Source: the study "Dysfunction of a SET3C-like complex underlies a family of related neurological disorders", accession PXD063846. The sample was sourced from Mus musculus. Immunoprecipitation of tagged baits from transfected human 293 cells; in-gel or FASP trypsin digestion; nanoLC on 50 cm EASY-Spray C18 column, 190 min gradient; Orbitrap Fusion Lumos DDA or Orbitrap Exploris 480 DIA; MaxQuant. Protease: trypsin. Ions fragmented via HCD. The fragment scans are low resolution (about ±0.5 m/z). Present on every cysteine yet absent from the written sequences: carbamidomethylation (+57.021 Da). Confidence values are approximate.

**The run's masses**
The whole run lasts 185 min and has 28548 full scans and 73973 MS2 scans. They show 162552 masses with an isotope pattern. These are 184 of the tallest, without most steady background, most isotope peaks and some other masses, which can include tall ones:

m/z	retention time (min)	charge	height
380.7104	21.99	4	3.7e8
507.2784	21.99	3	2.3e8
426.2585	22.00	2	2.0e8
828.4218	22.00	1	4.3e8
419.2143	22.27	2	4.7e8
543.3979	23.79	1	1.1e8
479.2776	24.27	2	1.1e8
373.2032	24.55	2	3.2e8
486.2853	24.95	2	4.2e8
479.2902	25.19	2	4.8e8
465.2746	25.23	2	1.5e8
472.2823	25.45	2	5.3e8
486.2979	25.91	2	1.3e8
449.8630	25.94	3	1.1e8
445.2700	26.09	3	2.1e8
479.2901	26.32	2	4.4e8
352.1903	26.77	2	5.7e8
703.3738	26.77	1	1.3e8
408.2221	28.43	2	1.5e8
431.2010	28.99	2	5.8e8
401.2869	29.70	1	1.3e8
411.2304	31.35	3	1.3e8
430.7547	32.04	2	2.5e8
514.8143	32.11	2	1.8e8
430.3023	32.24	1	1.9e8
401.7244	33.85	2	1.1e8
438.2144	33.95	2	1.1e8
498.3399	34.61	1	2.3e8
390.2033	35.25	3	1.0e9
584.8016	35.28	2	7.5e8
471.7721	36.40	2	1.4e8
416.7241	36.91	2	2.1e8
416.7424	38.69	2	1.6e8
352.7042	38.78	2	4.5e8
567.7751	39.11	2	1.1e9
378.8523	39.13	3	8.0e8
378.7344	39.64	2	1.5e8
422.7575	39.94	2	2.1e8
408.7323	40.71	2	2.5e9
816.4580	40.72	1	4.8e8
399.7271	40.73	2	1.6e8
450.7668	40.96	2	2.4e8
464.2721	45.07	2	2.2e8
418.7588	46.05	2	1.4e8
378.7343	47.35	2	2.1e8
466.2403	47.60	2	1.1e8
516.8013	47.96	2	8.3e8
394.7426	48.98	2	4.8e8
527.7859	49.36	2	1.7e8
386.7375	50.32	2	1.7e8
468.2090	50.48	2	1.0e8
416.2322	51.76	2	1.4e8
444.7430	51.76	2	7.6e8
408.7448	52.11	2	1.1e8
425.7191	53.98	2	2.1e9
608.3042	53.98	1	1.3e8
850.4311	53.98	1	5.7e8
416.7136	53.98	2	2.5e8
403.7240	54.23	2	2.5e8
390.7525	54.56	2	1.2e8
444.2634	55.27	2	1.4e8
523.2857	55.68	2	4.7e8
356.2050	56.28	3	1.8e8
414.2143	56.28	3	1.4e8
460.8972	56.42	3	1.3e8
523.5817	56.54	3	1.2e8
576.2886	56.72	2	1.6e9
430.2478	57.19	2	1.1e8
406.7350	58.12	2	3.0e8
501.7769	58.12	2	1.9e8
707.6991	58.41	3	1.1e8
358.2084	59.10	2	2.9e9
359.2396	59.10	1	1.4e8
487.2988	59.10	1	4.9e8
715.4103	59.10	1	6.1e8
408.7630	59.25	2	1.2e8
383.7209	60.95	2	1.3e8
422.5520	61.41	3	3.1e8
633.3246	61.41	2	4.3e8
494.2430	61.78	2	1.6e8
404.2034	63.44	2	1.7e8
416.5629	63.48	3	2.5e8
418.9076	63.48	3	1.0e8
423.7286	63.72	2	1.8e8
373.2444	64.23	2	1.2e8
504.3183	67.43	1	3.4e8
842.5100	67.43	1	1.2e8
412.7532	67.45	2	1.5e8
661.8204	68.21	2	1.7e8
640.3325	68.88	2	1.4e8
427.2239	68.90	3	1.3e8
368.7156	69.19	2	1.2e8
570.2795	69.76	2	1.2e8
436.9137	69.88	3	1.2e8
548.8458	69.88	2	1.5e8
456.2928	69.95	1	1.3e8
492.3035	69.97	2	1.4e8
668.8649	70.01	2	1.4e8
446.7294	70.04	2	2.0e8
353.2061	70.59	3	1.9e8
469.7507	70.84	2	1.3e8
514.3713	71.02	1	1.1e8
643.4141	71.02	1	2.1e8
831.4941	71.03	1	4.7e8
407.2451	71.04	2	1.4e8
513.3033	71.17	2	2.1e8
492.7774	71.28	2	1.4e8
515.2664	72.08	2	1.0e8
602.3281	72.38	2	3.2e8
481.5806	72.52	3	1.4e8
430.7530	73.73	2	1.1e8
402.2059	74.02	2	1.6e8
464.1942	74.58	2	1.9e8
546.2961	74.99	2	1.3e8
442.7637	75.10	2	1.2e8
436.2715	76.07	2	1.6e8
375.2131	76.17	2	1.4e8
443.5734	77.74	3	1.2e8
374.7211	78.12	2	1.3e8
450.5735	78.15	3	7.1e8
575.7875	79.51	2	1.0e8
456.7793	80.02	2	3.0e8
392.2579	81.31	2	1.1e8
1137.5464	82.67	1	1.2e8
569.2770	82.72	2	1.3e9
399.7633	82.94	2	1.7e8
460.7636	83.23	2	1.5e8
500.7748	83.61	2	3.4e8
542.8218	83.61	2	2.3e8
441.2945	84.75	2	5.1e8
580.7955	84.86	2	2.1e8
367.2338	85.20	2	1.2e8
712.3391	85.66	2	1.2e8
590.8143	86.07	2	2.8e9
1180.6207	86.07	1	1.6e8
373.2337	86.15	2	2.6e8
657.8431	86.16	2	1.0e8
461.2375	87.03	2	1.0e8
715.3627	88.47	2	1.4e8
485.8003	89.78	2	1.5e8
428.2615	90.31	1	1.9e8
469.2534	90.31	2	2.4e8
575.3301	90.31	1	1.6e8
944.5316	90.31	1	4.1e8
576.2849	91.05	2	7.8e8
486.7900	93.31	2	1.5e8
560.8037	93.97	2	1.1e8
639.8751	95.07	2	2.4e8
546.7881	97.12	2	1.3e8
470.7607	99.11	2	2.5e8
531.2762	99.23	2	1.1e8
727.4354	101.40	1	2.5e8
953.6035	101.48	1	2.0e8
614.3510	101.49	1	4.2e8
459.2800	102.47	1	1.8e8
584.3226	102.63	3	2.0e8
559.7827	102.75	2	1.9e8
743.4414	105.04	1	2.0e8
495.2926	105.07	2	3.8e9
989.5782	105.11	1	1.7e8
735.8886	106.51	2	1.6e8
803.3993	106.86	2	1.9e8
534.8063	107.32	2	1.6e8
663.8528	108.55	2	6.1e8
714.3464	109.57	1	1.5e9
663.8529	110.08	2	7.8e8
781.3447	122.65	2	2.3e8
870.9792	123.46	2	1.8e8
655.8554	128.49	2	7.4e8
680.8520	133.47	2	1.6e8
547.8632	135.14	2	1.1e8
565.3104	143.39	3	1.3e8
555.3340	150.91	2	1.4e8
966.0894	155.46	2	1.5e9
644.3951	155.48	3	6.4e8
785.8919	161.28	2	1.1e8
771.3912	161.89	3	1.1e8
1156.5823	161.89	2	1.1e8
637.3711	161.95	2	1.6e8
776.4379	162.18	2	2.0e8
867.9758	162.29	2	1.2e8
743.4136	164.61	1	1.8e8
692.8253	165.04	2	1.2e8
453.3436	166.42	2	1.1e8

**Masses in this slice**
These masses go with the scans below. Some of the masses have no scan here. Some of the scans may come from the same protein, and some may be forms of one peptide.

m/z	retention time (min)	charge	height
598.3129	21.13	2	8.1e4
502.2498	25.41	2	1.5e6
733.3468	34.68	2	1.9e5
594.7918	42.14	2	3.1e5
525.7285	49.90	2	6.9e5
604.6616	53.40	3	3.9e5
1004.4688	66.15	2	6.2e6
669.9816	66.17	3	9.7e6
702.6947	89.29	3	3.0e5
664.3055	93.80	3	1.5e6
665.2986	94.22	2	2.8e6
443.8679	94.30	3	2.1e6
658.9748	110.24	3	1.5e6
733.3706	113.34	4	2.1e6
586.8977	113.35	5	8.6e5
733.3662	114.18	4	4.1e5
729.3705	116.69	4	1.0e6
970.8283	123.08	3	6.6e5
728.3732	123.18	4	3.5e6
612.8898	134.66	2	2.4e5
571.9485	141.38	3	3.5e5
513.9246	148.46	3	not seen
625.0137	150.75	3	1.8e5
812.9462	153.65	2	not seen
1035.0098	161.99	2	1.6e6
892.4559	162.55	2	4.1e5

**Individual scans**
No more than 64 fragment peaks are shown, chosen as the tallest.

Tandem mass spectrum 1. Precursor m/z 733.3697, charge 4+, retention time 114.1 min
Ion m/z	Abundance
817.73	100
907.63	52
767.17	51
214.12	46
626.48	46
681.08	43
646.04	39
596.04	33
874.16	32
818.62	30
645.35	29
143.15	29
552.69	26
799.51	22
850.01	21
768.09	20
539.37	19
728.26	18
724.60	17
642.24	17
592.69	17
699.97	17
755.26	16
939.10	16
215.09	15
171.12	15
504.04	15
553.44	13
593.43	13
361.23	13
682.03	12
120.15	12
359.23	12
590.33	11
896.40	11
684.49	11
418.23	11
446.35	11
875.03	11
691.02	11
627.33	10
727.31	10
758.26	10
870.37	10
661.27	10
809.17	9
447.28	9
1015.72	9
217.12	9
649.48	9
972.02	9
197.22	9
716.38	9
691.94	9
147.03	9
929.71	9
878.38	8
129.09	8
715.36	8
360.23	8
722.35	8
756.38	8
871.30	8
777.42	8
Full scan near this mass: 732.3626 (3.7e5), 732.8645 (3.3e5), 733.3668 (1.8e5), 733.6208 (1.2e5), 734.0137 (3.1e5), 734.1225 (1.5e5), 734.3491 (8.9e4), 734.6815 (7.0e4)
Peaks accounted for: 596.04 is y10²⁺ | 681.08 is y12²⁺ | 767.17 is y14²⁺ | 817.73 is y15²⁺ | 874.16 is y16²⁺ | 626.48 is y17³⁺ | 143.15 is b2²⁺ | 642.24 is b6 | 755.26 is b7 | 870.37 is b8 | 592.69 is b11²⁺ | 649.48 is b12²⁺ | 699.97 is b13²⁺ | 756.38 is b7 13C
Best hit: HM(ox)DGGQIDGQEITATAVLAPW(kyn)PRPPPR, 0.85; alternatively something else, 0.15

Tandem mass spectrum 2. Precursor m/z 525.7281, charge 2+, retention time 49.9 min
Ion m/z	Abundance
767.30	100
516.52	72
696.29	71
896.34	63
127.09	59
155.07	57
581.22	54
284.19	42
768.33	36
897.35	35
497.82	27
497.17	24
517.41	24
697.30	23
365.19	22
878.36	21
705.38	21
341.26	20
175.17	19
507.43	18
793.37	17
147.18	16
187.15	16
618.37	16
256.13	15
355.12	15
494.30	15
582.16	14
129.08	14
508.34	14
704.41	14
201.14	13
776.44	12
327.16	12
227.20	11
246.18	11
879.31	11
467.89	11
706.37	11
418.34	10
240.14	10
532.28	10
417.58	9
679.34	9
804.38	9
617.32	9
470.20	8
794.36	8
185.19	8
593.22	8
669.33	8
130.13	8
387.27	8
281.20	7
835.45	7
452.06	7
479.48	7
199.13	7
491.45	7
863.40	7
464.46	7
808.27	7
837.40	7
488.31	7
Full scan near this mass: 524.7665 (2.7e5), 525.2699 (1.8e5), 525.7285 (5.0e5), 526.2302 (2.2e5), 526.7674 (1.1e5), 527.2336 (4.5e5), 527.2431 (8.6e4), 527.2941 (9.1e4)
Peaks accounted for: 175.17 is y1 | 365.19 is y2 | 494.30 is y3 | 581.22 is y4 | 696.29 is y5 | 767.30 is y6 | 896.34 is y7 | 497.17 is y8²⁺ | 155.07 is b2 | 284.19 is b3 | 355.12 is b4 | 470.20 is b5 | 878.36 is y7-H2O | 488.31 is y8-H2O²⁺ | 452.06 is b5-H2O | 127.09 is a2 | 256.13 is a3 | 327.16 is a4 | 516.52 is parent-H2O²⁺ | 582.16 is y4 13C | 697.30 is y5 13C | 768.33 is y6 13C | 897.35 is y7 13C
Best hit: GPEADSEW(kyn)R, 0.90

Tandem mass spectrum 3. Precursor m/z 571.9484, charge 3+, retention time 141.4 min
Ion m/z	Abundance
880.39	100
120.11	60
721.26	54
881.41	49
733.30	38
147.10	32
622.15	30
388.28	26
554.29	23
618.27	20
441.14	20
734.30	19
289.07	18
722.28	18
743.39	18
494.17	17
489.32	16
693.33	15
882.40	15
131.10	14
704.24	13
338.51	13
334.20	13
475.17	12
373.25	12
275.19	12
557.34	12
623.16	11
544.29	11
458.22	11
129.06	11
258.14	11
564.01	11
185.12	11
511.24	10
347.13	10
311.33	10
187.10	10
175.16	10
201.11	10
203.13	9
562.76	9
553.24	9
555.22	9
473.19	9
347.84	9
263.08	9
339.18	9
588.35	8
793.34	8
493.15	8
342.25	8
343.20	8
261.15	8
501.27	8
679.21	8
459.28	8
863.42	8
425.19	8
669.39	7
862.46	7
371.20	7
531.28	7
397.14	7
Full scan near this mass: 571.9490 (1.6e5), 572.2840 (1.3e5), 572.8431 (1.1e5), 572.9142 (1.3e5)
Peaks accounted for: 147.10 is y1 | 275.19 is y2 | 388.28 is y3 | 489.32 is y4 | 618.27 is y5 | 733.30 is y6 | 880.39 is y7 | 334.20 is b2 | 494.17 is b3 | 622.15 is b4 | 721.26 is b5 | 129.06 is y1-H2O | 258.14 is y2-NH3 | 371.20 is y3-NH3 | 862.46 is y7-H2O | 863.42 is y7-NH3 | 704.24 is b5-NH3 | 693.33 is a5 | 120.11 is imm. F | 623.16 is b4 13C | 722.28 is b5 13C | 734.30 is y6 13C | 881.41 is y7 13C
Best hit: FWCQVIFDETLQK, 0.99

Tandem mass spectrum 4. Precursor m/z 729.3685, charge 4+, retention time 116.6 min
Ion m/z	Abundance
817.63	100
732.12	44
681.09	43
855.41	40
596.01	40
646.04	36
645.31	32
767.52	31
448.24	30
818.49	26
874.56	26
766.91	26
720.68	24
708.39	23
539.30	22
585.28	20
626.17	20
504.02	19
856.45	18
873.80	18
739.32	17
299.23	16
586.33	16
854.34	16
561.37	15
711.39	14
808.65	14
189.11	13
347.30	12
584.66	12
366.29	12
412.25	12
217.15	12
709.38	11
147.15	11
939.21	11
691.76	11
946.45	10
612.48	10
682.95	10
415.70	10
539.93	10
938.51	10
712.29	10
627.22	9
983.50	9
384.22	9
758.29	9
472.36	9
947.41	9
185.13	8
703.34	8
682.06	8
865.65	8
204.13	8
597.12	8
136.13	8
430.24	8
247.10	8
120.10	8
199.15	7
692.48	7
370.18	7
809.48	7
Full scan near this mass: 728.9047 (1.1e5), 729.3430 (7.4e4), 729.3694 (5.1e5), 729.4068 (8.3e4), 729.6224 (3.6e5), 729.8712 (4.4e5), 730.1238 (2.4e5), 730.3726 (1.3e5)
Compared with scan 1, the neutral mass is about 16.00 Da lighter. Recurring here: scan 1's y10²⁺, y12²⁺, y14²⁺ and y15²⁺. Moved by the same mass, divided by the ion's charge: scan 1's b6 to 626.17, b7 to 739.32, b8 to 854.34, b11²⁺ to 584.66, b13²⁺ to 691.76.
Peaks accounted for: 185.13 is y3²⁺ | 504.02 is y8²⁺ | 596.01 is y10²⁺ | 645.31 is y11²⁺ | 681.09 is y12²⁺ | 766.91 is y14²⁺ | 817.63 is y15²⁺ | 938.51 is y17²⁺ | 384.22 is b3 | 626.17 is b6 | 739.32 is b7 | 370.18 is b7²⁺ | 854.34 is b8 | 584.66 is b11²⁺ | 691.76 is b13²⁺ | 448.24 is y4-H2O | 682.95 is b13-H2O²⁺ | 627.22 is b6 13C
Best hit: HMDGGQIDGQEITATAVLAPW(kyn)PRPPPR, 0.85; alternatively something else, 0.15

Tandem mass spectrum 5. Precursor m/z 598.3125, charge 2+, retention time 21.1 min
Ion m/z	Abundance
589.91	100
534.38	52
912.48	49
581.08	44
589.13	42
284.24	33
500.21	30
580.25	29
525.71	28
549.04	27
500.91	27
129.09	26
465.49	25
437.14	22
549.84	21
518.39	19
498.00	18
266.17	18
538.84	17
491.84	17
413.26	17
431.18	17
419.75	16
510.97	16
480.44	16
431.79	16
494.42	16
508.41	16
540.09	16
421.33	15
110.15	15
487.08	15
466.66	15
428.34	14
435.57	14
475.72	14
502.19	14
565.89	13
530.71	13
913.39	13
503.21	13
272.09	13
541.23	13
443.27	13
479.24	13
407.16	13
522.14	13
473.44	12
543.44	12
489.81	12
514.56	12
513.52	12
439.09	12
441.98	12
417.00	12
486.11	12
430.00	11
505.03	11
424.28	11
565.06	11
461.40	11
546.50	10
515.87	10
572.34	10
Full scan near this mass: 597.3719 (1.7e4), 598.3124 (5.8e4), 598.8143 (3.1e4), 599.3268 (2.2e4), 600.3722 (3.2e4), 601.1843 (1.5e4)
Peaks accounted for: nothing assigned
Best hit: not identified

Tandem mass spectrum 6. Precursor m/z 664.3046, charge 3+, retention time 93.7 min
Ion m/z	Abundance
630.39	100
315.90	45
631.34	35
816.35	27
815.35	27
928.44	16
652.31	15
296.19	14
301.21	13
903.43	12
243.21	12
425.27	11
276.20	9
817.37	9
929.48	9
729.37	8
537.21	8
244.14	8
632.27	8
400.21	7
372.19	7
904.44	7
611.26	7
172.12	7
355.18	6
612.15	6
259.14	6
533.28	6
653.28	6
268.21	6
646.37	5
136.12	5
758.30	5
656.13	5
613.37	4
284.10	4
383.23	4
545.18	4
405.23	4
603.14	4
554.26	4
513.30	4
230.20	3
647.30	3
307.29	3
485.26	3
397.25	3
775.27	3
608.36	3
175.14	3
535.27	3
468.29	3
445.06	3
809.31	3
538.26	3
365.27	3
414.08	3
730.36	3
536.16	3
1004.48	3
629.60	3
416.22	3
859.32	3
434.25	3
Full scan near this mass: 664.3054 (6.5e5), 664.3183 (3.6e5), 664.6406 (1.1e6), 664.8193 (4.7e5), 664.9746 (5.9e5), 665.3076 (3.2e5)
Peaks accounted for: 175.14 is y1 | 276.20 is y2 | 405.23 is y3 | 533.28 is y4 | 630.39 is y5 | 315.90 is y5²⁺ | 729.37 is y6 | 816.35 is y7 | 903.43 is y8 | 1004.48 is y9 | 296.19 is b3 | 425.27 is b4 | 554.26 is b5 | 611.26 is b6 | 758.30 is b7 | 859.32 is b8 | 259.14 is y2-NH3 | 537.21 is b5-NH3 | 268.21 is a3 | 397.25 is a4 | 538.26 is b5-NH3 13C | 631.34 is y5 13C | 817.37 is y7 13C | 904.44 is y8 13C
Best hit: (pyro)-QALEEGM(ox)TQTSSVPQETR, 0.99

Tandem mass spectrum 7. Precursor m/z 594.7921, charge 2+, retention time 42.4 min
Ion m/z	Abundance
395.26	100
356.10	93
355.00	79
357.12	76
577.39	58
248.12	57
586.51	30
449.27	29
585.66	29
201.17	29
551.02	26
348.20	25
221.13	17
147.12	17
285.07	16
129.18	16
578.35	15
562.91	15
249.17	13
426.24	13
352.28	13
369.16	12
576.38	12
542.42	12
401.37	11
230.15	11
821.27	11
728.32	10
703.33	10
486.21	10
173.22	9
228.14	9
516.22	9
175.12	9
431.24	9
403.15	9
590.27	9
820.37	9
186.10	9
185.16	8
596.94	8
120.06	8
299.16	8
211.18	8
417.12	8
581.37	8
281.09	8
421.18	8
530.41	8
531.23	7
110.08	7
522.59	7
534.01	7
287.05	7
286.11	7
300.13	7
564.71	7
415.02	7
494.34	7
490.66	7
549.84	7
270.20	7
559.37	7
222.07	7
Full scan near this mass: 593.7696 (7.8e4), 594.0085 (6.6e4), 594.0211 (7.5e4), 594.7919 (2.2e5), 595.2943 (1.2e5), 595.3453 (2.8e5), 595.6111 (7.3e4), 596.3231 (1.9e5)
Peaks accounted for: 175.12 is y1 | 369.16 is y3 | 426.24 is y4 | 703.33 is y6 | 559.37 is y9²⁺ | 228.14 is b2 | 486.21 is b4 | 820.37 is b7 | 211.18 is b2-NH3 | 352.28 is y6²⁺ or y3-NH3 | 585.66 is parent-H2O²⁺
Best hit: AREESW(kyn)GPPR, 0.85; alternatively something else, 0.15

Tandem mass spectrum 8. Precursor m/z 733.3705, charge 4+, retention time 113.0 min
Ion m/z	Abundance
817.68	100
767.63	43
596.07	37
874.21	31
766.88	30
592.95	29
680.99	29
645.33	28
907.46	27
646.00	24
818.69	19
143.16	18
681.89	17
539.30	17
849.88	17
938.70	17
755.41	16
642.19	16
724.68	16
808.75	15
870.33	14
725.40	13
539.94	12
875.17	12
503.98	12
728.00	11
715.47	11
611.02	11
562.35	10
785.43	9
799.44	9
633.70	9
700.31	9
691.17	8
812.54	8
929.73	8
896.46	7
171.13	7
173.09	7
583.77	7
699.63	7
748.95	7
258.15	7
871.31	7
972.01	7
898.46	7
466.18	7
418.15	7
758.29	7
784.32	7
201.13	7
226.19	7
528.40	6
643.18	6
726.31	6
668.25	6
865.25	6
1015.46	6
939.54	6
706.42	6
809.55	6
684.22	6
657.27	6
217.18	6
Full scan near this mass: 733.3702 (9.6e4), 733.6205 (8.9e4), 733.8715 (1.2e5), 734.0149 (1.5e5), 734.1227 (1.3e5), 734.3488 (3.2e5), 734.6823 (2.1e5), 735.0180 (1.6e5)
The same precursor as scan 1. The peaks in common include scan 1's b7, b8, b11²⁺, y10²⁺, y12²⁺, y14²⁺, y15²⁺ and y16²⁺.
Peaks accounted for: 466.18 is y4 | 503.98 is y8²⁺ | 596.07 is y10²⁺ | 645.33 is y11²⁺ | 680.99 is y12²⁺ | 766.88 is y14²⁺ | 817.68 is y15²⁺ | 874.21 is y16²⁺ | 938.70 is y17²⁺ | 143.16 is b2²⁺ | 642.19 is b6 | 755.41 is b7 | 870.33 is b8 | 528.40 is b10²⁺ | 592.95 is b11²⁺ | 643.18 is b6 13C | 871.31 is b8 13C
Best hit: HM(ox)DGGQIDGQEITATAVLAPW(kyn)PRPPPR, 0.75; alternatively something else, 0.25

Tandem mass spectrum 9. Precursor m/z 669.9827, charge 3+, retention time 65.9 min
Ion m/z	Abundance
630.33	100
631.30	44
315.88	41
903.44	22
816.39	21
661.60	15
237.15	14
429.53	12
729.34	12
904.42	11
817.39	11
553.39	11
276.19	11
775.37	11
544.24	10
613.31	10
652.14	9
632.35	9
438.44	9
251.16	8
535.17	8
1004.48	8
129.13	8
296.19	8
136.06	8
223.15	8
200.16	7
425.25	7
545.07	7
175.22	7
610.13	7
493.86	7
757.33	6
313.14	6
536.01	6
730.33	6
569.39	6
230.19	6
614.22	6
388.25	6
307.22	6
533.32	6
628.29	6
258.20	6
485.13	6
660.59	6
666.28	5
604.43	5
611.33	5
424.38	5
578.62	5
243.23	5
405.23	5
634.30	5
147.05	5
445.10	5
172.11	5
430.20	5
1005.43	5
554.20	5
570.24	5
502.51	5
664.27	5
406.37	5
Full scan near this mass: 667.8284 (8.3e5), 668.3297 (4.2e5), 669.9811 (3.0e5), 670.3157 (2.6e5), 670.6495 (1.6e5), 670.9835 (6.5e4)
Compared with scan 6, the neutral mass is about 17.03 Da heavier. Shared peaks include that scan's y2, y3, y4, y5, y5²⁺, y6, y7 and y8. Shifted by that mass: that scan's b3 to 313.14, b6 to 628.29, b7 to 775.37.
Peaks accounted for: 175.22 is y1 | 276.19 is y2 | 405.23 is y3 | 533.32 is y4 | 630.33 is y5 | 315.88 is y5²⁺ | 729.34 is y6 | 816.39 is y7 | 903.44 is y8 | 200.16 is b2 | 313.14 is b3 | 628.29 is b6 | 775.37 is b7 | 553.39 is b10²⁺ | 258.20 is y2-H2O | 613.31 is y5-NH3 | 296.19 is b3-NH3 | 425.25 is b4-NH3 | 757.33 is b7-H2O | 544.24 is b10-H2O²⁺ | 172.11 is a2 | 631.30 is y5 13C | 730.33 is y6 13C | 817.39 is y7 13C | 904.42 is y8 13C
Best hit: QALEEGM(ox)TQTSSVPQETR, 0.99

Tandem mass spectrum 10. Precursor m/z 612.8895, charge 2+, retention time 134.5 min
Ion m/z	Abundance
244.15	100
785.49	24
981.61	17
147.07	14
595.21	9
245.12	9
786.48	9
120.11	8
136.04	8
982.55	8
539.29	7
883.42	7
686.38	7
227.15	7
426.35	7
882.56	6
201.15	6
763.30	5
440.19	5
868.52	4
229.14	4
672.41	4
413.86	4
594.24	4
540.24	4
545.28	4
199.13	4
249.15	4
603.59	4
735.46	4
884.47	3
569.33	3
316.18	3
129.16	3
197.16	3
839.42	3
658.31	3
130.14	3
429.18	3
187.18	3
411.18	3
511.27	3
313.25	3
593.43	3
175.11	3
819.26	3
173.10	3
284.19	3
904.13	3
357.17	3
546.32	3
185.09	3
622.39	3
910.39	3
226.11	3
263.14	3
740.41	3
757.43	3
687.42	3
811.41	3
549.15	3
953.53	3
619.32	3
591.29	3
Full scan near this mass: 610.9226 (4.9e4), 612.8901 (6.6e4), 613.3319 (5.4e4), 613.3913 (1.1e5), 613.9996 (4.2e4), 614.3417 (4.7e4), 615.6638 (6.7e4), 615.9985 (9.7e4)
Peaks accounted for: 147.07 is y1 | 244.15 is y2 | 440.19 is y4 | 313.25 is b3 | 426.35 is b4 | 785.49 is b7 | 882.56 is b8 | 981.61 is b9 | 226.11 is y2-H2O | 227.15 is y2-NH3 | 120.11 is imm. F | 786.48 is b7 13C | 982.55 is b9 13C
Best hit: KAIIIFVPVPQ, 0.99

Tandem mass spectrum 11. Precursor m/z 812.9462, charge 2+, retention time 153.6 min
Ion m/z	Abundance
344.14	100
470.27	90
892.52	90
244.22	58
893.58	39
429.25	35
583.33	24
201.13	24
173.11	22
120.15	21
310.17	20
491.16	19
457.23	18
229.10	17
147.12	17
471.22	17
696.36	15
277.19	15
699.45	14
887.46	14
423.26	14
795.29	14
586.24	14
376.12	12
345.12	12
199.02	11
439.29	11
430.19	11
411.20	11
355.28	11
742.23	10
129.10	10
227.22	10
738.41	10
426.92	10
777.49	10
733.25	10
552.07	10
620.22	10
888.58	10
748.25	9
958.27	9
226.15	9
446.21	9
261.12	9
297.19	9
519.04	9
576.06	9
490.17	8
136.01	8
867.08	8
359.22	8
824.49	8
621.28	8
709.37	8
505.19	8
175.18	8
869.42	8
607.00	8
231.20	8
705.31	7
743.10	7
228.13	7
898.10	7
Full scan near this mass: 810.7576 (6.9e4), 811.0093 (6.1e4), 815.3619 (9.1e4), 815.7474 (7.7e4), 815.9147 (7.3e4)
Peaks accounted for: 147.12 is y1 | 244.22 is y2 | 470.27 is y4 | 583.33 is y5 | 696.36 is y6 | 892.52 is y8 | 229.10 is b2 | 344.14 is b3 | 457.23 is b4 | 733.25 is b6 | 129.10 is y1-H2O | 226.15 is y2-H2O | 777.49 is y7-H2O | 439.29 is b4-H2O | 586.24 is b5-H2O | 201.13 is a2 | 429.25 is a4 | 705.31 is a6 | 120.15 is imm. F | 471.22 is y4 13C | 893.58 is y8 13C
Best hit: LDDIFEPVLIPEPK, 0.99

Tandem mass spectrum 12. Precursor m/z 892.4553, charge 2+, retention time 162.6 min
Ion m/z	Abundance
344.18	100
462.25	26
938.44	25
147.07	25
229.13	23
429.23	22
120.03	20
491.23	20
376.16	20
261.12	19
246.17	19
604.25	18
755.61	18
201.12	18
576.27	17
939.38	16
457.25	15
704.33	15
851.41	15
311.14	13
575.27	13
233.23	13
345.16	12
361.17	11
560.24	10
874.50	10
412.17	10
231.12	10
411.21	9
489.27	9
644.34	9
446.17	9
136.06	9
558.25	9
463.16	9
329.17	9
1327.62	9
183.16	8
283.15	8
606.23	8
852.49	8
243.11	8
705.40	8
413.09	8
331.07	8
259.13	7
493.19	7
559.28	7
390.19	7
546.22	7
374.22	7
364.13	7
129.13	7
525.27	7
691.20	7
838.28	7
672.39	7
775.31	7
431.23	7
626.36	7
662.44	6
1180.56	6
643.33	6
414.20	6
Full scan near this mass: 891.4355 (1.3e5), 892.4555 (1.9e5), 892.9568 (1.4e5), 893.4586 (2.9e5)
Peaks accounted for: 147.07 is y1 | 246.17 is y2 | 361.17 is y3 | 462.25 is y4 | 575.27 is y5 | 704.33 is y6 | 851.41 is y7 | 938.44 is y8 | 1180.56 is y10 | 1327.62 is y11 | 229.13 is b2 | 344.18 is b3 | 457.25 is b4 | 604.25 is b5 | 129.13 is y1-H2O | 558.25 is y5-NH3 | 525.27 is y9-H2O²⁺ | 201.12 is a2 | 429.23 is a4 | 576.27 is a5 | 120.03 is imm. F | 463.16 is y4 13C | 705.40 is y6 13C | 852.49 is y7 13C | 939.38 is y8 13C
Best hit: LDDLFLESFEITDVK, 0.99

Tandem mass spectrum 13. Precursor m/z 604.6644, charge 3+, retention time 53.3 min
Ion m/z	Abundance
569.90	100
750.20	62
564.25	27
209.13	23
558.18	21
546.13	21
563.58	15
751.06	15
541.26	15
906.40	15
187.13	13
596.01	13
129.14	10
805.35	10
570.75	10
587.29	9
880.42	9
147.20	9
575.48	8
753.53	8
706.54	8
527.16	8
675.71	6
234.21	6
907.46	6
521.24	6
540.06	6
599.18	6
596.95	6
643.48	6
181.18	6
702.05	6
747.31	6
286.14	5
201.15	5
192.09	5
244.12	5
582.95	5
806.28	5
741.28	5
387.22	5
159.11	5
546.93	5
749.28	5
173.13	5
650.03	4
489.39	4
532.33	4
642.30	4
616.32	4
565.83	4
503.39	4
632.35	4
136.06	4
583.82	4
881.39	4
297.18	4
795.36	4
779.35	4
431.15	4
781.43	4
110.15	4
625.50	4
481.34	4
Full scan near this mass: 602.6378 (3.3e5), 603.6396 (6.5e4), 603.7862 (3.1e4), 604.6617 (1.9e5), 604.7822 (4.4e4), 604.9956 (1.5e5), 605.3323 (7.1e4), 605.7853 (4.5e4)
Peaks accounted for: nothing assigned
Best hit: unassigned

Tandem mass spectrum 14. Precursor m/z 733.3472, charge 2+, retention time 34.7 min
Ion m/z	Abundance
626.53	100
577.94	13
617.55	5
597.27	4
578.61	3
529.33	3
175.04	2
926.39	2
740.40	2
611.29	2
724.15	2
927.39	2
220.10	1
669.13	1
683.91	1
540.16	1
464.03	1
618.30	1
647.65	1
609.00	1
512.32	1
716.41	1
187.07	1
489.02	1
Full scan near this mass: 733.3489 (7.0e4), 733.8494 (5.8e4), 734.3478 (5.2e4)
Peaks accounted for: 175.04 is y1 | 611.29 is y5 | 529.33 is y9²⁺ | 577.94 is y10²⁺ | 626.53 is y11²⁺ | 597.27 is b6
Best hit: VDPPMGEEGNHKR, 0.99

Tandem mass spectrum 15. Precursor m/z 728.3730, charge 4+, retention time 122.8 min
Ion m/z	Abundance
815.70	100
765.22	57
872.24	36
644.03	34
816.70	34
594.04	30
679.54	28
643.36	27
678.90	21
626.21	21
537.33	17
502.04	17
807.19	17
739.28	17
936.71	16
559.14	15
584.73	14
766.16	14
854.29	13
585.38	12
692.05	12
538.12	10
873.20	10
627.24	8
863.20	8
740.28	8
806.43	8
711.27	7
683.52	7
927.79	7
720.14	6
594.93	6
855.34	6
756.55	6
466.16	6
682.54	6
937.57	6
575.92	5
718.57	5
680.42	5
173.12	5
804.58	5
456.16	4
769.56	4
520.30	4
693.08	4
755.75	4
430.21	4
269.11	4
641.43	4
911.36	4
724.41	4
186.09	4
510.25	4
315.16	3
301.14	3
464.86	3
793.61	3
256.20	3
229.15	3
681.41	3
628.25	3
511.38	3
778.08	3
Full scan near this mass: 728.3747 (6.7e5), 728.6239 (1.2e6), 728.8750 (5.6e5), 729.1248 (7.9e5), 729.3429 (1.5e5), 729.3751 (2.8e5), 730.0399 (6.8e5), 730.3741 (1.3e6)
Against scan 4, the neutral mass is about 3.98 Da lighter. The peaks in common include that scan's b6, b7, b8, b11²⁺ and b13²⁺. Moved by the same mass, divided by the ion's charge: that scan's y8²⁺ to 502.04, y10²⁺ to 594.04, y11²⁺ to 643.36, y12²⁺ to 678.90, y14²⁺ to 765.22.
Peaks accounted for: 466.16 is y4 | 502.04 is y8²⁺ | 537.33 is y9²⁺ | 594.04 is y10²⁺ | 643.36 is y11²⁺ | 678.90 is y12²⁺ | 765.22 is y14²⁺ | 815.70 is y15²⁺ | 872.24 is y16²⁺ | 936.71 is y17²⁺ | 269.11 is b2 | 626.21 is b6 | 739.28 is b7 | 854.29 is b8 | 911.36 is b9 | 584.73 is b11²⁺ | 692.05 is b13²⁺ | 863.20 is b17²⁺ or y16-H2O²⁺ | 627.24 is b6 13C | 740.28 is b7 13C | 855.34 is b8 13C
Best hit: HMDGGQIDGQEITATAVLAPWPRPPPR, 0.99

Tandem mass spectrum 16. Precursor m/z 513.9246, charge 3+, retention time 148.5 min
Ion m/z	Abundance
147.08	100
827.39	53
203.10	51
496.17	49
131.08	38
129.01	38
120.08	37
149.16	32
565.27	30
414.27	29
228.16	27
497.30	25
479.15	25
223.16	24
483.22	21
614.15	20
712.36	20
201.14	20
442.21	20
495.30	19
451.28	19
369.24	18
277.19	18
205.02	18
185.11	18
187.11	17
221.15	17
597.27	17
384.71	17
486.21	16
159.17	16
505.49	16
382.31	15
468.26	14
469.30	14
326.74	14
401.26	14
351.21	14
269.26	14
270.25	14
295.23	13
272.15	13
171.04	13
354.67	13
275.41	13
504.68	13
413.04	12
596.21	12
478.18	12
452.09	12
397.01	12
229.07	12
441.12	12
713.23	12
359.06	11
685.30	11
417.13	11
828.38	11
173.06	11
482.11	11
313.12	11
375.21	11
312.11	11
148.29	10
Peaks accounted for: 147.08 is y1 | 451.28 is y3 | 565.27 is y4 | 712.36 is y5 | 827.39 is y6 | 228.16 is b2 | 597.27 is b5-NH3 | 414.27 is b3 or y6²⁺ | 120.08 is imm. F | 159.17 is imm. W | 713.23 is y5 13C
Best hit: LNWLSVDFNNW(kyn)K, 0.85; alternatively something else, 0.15

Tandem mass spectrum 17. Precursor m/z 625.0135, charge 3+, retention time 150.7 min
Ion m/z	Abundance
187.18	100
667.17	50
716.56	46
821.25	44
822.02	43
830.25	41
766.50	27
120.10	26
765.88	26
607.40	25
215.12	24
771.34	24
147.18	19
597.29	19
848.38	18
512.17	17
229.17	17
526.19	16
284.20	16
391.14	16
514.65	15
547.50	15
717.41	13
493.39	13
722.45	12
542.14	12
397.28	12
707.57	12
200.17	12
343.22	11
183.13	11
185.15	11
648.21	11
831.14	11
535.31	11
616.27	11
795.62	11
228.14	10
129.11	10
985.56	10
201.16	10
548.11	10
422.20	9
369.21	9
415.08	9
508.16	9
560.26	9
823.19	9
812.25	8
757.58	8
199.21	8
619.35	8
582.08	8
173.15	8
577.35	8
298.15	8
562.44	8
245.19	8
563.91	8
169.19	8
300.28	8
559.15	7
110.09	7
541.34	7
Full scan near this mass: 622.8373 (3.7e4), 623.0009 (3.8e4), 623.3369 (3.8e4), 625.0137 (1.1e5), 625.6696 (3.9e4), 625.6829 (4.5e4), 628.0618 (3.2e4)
Peaks accounted for: 147.18 is y1 | 422.20 is y3 | 535.31 is y4 | 648.21 is y5 | 848.38 is y7 | 985.56 is y8 | 493.39 is y8²⁺ | 667.17 is y11²⁺ | 716.56 is y12²⁺ | 765.88 is y13²⁺ | 830.25 is y14²⁺ | 215.12 is b2 | 343.22 is b3 | 541.34 is b5 | 563.91 is b10²⁺ | 129.11 is y1-H2O | 245.19 is y2-NH3 | 187.18 is a2 | 619.35 is parent-H2O³⁺ | 110.09 is imm. H | 120.10 is imm. F
Best hit: TLQVVSFLHTVLLCDK, 0.99

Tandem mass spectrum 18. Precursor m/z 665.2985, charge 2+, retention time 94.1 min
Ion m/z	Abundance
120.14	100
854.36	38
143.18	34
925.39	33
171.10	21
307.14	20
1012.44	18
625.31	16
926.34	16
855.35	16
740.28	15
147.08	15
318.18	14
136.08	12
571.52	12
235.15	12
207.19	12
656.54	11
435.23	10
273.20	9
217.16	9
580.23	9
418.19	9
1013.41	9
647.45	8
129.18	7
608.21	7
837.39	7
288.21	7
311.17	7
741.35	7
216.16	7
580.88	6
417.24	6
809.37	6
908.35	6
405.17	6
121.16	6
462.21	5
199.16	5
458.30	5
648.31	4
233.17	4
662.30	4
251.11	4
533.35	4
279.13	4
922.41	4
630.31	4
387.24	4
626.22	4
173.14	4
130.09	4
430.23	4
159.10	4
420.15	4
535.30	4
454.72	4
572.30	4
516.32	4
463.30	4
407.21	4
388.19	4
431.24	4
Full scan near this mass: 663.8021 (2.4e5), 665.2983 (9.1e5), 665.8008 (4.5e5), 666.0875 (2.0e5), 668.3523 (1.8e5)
Peaks accounted for: 147.08 is y1 | 307.14 is y2 | 435.23 is y3 | 625.31 is y4 | 740.28 is y5 | 854.36 is y6 | 925.39 is y7 | 1012.44 is y8 | 580.23 is y9²⁺ | 171.10 is b2 | 318.18 is b3 | 405.17 is b4 | 129.18 is y1-H2O | 417.24 is y3-H2O | 418.19 is y3-NH3 | 608.21 is y4-NH3 | 837.39 is y6-NH3 | 908.35 is y7-NH3 | 387.24 is b4-H2O | 458.30 is b5-H2O | 143.18 is a2 | 656.54 is parent-H2O²⁺ | 120.14 is imm. F | 626.22 is y4 13C | 741.35 is y5 13C | 855.35 is y6 13C | 926.34 is y7 13C | 1013.41 is y8 13C
Best hit: GLFSANDW(kyn)QCK, 0.90

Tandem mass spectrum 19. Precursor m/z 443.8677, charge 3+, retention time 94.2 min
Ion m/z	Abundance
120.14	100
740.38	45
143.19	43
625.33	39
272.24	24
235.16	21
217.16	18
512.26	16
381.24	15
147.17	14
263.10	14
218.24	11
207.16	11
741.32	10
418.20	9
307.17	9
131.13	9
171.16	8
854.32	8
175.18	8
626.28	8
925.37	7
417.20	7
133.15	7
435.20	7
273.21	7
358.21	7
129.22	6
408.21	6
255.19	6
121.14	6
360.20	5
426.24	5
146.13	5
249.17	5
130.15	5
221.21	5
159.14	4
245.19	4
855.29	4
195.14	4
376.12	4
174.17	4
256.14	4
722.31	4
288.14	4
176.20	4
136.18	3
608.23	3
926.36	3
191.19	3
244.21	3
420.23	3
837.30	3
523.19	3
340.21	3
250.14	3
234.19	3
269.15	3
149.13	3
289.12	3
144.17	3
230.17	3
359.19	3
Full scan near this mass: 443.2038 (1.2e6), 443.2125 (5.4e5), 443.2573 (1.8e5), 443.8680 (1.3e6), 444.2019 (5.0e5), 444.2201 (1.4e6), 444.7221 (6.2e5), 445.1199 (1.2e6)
Same neutral mass as scan 18, at another charge and at about the same time. The peaks in common include that scan's b2, y1, y2, y3, y4, y5, y6 and y7.
Peaks accounted for: 147.17 is y1 | 307.17 is y2 | 435.20 is y3 | 625.33 is y4 | 740.38 is y5 | 854.32 is y6 | 925.37 is y7 | 171.16 is b2 | 512.26 is b9²⁺ | 417.20 is y3-H2O | 418.20 is y3-NH3 | 722.31 is y5-H2O | 143.19 is a2 | 120.14 is imm. F | 626.28 is y4 13C | 741.32 is y5 13C | 855.29 is y6 13C | 926.36 is y7 13C
Best hit: GLFSANDW(kyn)QCK, 0.90

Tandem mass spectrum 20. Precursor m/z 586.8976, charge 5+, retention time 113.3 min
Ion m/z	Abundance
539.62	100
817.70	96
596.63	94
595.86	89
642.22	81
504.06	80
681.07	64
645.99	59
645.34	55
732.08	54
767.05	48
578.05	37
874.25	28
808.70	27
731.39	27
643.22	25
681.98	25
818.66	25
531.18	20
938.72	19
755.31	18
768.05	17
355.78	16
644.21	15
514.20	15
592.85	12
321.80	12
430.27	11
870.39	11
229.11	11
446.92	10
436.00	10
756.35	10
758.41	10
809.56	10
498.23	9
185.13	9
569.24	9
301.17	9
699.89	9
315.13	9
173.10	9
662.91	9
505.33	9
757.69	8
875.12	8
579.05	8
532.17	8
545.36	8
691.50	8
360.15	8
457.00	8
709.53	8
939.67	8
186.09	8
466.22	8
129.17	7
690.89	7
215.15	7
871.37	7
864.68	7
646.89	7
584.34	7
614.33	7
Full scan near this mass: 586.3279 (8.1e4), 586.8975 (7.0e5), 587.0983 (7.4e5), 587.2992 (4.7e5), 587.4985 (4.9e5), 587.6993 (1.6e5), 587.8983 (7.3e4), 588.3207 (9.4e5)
The same neutral mass as scan 1, at another charge. Shared peaks include scan 1's b8, b11²⁺, b13²⁺, y10²⁺, y12²⁺, y14²⁺, y15²⁺ and y16²⁺.
Peaks accounted for: 185.13 is y3²⁺ | 466.22 is y4 | 504.06 is y8²⁺ | 595.86 is y10²⁺ | 645.34 is y11²⁺ | 681.07 is y12²⁺ | 731.39 is y13²⁺ | 767.05 is y14²⁺ | 817.70 is y15²⁺ | 874.25 is y16²⁺ | 938.72 is y17²⁺ | 457.00 is b4 | 229.11 is b4²⁺ | 514.20 is b5 | 642.22 is b6 | 321.80 is b6²⁺ | 755.31 is b7 | 870.39 is b8 | 436.00 is b8²⁺ | 592.85 is b11²⁺ | 699.89 is b13²⁺ | 690.89 is b13-H2O²⁺ | 614.33 is a6 | 539.62 is y9²⁺ or y15-H2O³⁺ | 643.22 is b6 13C | 756.35 is b7 13C | 871.37 is b8 13C
Best hit: HM(ox)DGGQIDGQEITATAVLAPW(kyn)PRPPPR, 0.85; alternatively something else, 0.15

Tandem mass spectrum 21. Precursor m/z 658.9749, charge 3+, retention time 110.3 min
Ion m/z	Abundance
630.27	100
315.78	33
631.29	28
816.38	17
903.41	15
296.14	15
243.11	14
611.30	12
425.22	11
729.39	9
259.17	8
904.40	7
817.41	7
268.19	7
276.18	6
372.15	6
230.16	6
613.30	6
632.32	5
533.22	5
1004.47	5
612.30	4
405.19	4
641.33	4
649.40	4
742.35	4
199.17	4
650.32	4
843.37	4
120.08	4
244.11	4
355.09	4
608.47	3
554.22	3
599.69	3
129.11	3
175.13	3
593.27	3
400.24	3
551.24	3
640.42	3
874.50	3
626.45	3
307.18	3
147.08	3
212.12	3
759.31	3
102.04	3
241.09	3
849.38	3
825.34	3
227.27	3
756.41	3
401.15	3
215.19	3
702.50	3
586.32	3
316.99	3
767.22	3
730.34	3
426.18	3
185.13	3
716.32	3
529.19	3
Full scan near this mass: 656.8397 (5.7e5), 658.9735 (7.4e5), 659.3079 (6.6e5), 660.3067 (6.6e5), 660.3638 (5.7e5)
Against scan 6, the neutral mass is about 15.99 Da lighter. The peaks in common include scan 6's y3, y4, y5, y5²⁺, y6, y7, y8 and y9. Shifted by that mass: that scan's b7 to 742.35, b8 to 843.37.
Peaks accounted for: 175.13 is y1 | 276.18 is y2 | 405.19 is y3 | 533.22 is y4 | 630.27 is y5 | 315.78 is y5²⁺ | 729.39 is y6 | 816.38 is y7 | 903.41 is y8 | 1004.47 is y9 | 296.14 is b3 | 425.22 is b4 | 554.22 is b5 | 611.30 is b6 | 742.35 is b7 | 843.37 is b8 | 259.17 is y2-NH3 | 613.30 is y5-NH3 | 593.27 is b6-H2O | 825.34 is b8-H2O | 268.19 is a3 | 426.18 is b4 13C | 631.29 is y5 13C | 730.34 is y6 13C | 817.41 is y7 13C | 904.40 is y8 13C
Best hit: (pyro)-QALEEGMTQTSSVPQETR, 0.99

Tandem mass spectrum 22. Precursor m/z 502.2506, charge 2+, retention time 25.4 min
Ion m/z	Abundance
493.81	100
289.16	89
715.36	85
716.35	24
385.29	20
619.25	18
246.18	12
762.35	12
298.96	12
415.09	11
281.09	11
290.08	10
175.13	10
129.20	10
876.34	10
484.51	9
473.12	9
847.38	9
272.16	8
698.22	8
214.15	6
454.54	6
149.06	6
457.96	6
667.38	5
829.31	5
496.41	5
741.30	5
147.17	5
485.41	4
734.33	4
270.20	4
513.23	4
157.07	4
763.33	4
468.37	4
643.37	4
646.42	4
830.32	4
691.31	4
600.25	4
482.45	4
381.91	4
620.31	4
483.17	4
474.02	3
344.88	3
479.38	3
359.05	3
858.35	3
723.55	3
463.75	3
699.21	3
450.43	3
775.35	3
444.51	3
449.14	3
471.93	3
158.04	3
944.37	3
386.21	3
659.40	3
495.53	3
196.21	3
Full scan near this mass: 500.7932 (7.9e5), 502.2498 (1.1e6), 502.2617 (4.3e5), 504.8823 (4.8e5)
Peaks accounted for: 175.13 is y1 | 289.16 is y2 | 246.18 is y4²⁺ | 619.25 is y6 | 734.33 is y7 | 847.38 is y8 | 270.20 is b2 | 385.29 is b3 | 513.23 is b5 | 600.25 is b6 | 715.36 is b7 | 157.07 is y1-H2O | 272.16 is y2-NH3 | 473.12 is y4-H2O | 698.22 is b7-NH3 | 129.20 is a1 | 474.02 is y4-H2O 13C | 620.31 is y6 13C | 699.21 is b7-NH3 13C
Best hit: RLDGASDNR, 0.99

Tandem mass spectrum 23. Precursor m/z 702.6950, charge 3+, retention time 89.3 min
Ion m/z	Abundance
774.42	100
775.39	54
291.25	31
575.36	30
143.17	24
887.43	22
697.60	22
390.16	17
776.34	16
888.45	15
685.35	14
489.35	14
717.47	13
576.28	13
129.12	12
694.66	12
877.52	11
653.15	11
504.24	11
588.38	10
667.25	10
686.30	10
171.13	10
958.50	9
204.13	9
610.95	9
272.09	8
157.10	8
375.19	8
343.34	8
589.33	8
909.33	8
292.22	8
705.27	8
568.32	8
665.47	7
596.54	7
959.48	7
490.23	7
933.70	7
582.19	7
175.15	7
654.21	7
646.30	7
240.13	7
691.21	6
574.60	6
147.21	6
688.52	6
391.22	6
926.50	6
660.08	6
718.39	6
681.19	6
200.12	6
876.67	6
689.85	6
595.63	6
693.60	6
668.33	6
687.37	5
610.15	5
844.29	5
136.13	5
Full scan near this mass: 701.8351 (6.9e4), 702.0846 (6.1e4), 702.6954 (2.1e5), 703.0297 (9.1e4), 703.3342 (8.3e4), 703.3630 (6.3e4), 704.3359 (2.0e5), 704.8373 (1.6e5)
Peaks accounted for: nothing assigned
Best hit: none found

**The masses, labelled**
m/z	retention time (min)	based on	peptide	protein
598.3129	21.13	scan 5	unknown	-
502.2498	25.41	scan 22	RLDGASDNR	-
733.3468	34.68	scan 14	VDPPMGEEGNHKR	-
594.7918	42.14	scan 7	AREESW(kyn)GPPR	-
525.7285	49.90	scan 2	GPEADSEW(kyn)R	-
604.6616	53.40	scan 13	unknown	-
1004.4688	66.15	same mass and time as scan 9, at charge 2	QALEEGM(ox)TQTSSVPQETR	-
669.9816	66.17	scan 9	QALEEGM(ox)TQTSSVPQETR	-
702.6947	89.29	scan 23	unknown	-
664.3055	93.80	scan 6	(pyro)-QALEEGM(ox)TQTSSVPQETR	-
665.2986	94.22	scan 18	GLFSANDW(kyn)QCK	Zranb2
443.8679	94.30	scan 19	GLFSANDW(kyn)QCK	Zranb2
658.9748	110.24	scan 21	(pyro)-QALEEGMTQTSSVPQETR	-
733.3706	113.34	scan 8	HM(ox)DGGQIDGQEITATAVLAPW(kyn)PRPPPR (uncertain)	Rnps1, if the peptide is right
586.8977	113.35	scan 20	HM(ox)DGGQIDGQEITATAVLAPW(kyn)PRPPPR	Rnps1
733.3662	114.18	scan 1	HM(ox)DGGQIDGQEITATAVLAPW(kyn)PRPPPR	Rnps1
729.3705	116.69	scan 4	HMDGGQIDGQEITATAVLAPW(kyn)PRPPPR	Rnps1
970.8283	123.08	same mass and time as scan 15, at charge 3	HMDGGQIDGQEITATAVLAPWPRPPPR	Rnps1
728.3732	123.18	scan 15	HMDGGQIDGQEITATAVLAPWPRPPPR	Rnps1
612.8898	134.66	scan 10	KAIIIFVPVPQ	Rps7
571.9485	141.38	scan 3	FWCQVIFDETLQK	-
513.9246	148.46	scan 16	LNWLSVDFNNW(kyn)K	Ptges3
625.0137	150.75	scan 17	TLQVVSFLHTVLLCDK	-
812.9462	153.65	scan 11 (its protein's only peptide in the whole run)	LDDIFEPVLIPEPK	Ckap5 (rests on one peptide)
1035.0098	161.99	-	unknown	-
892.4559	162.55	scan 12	LDDLFLESFEITDVK	-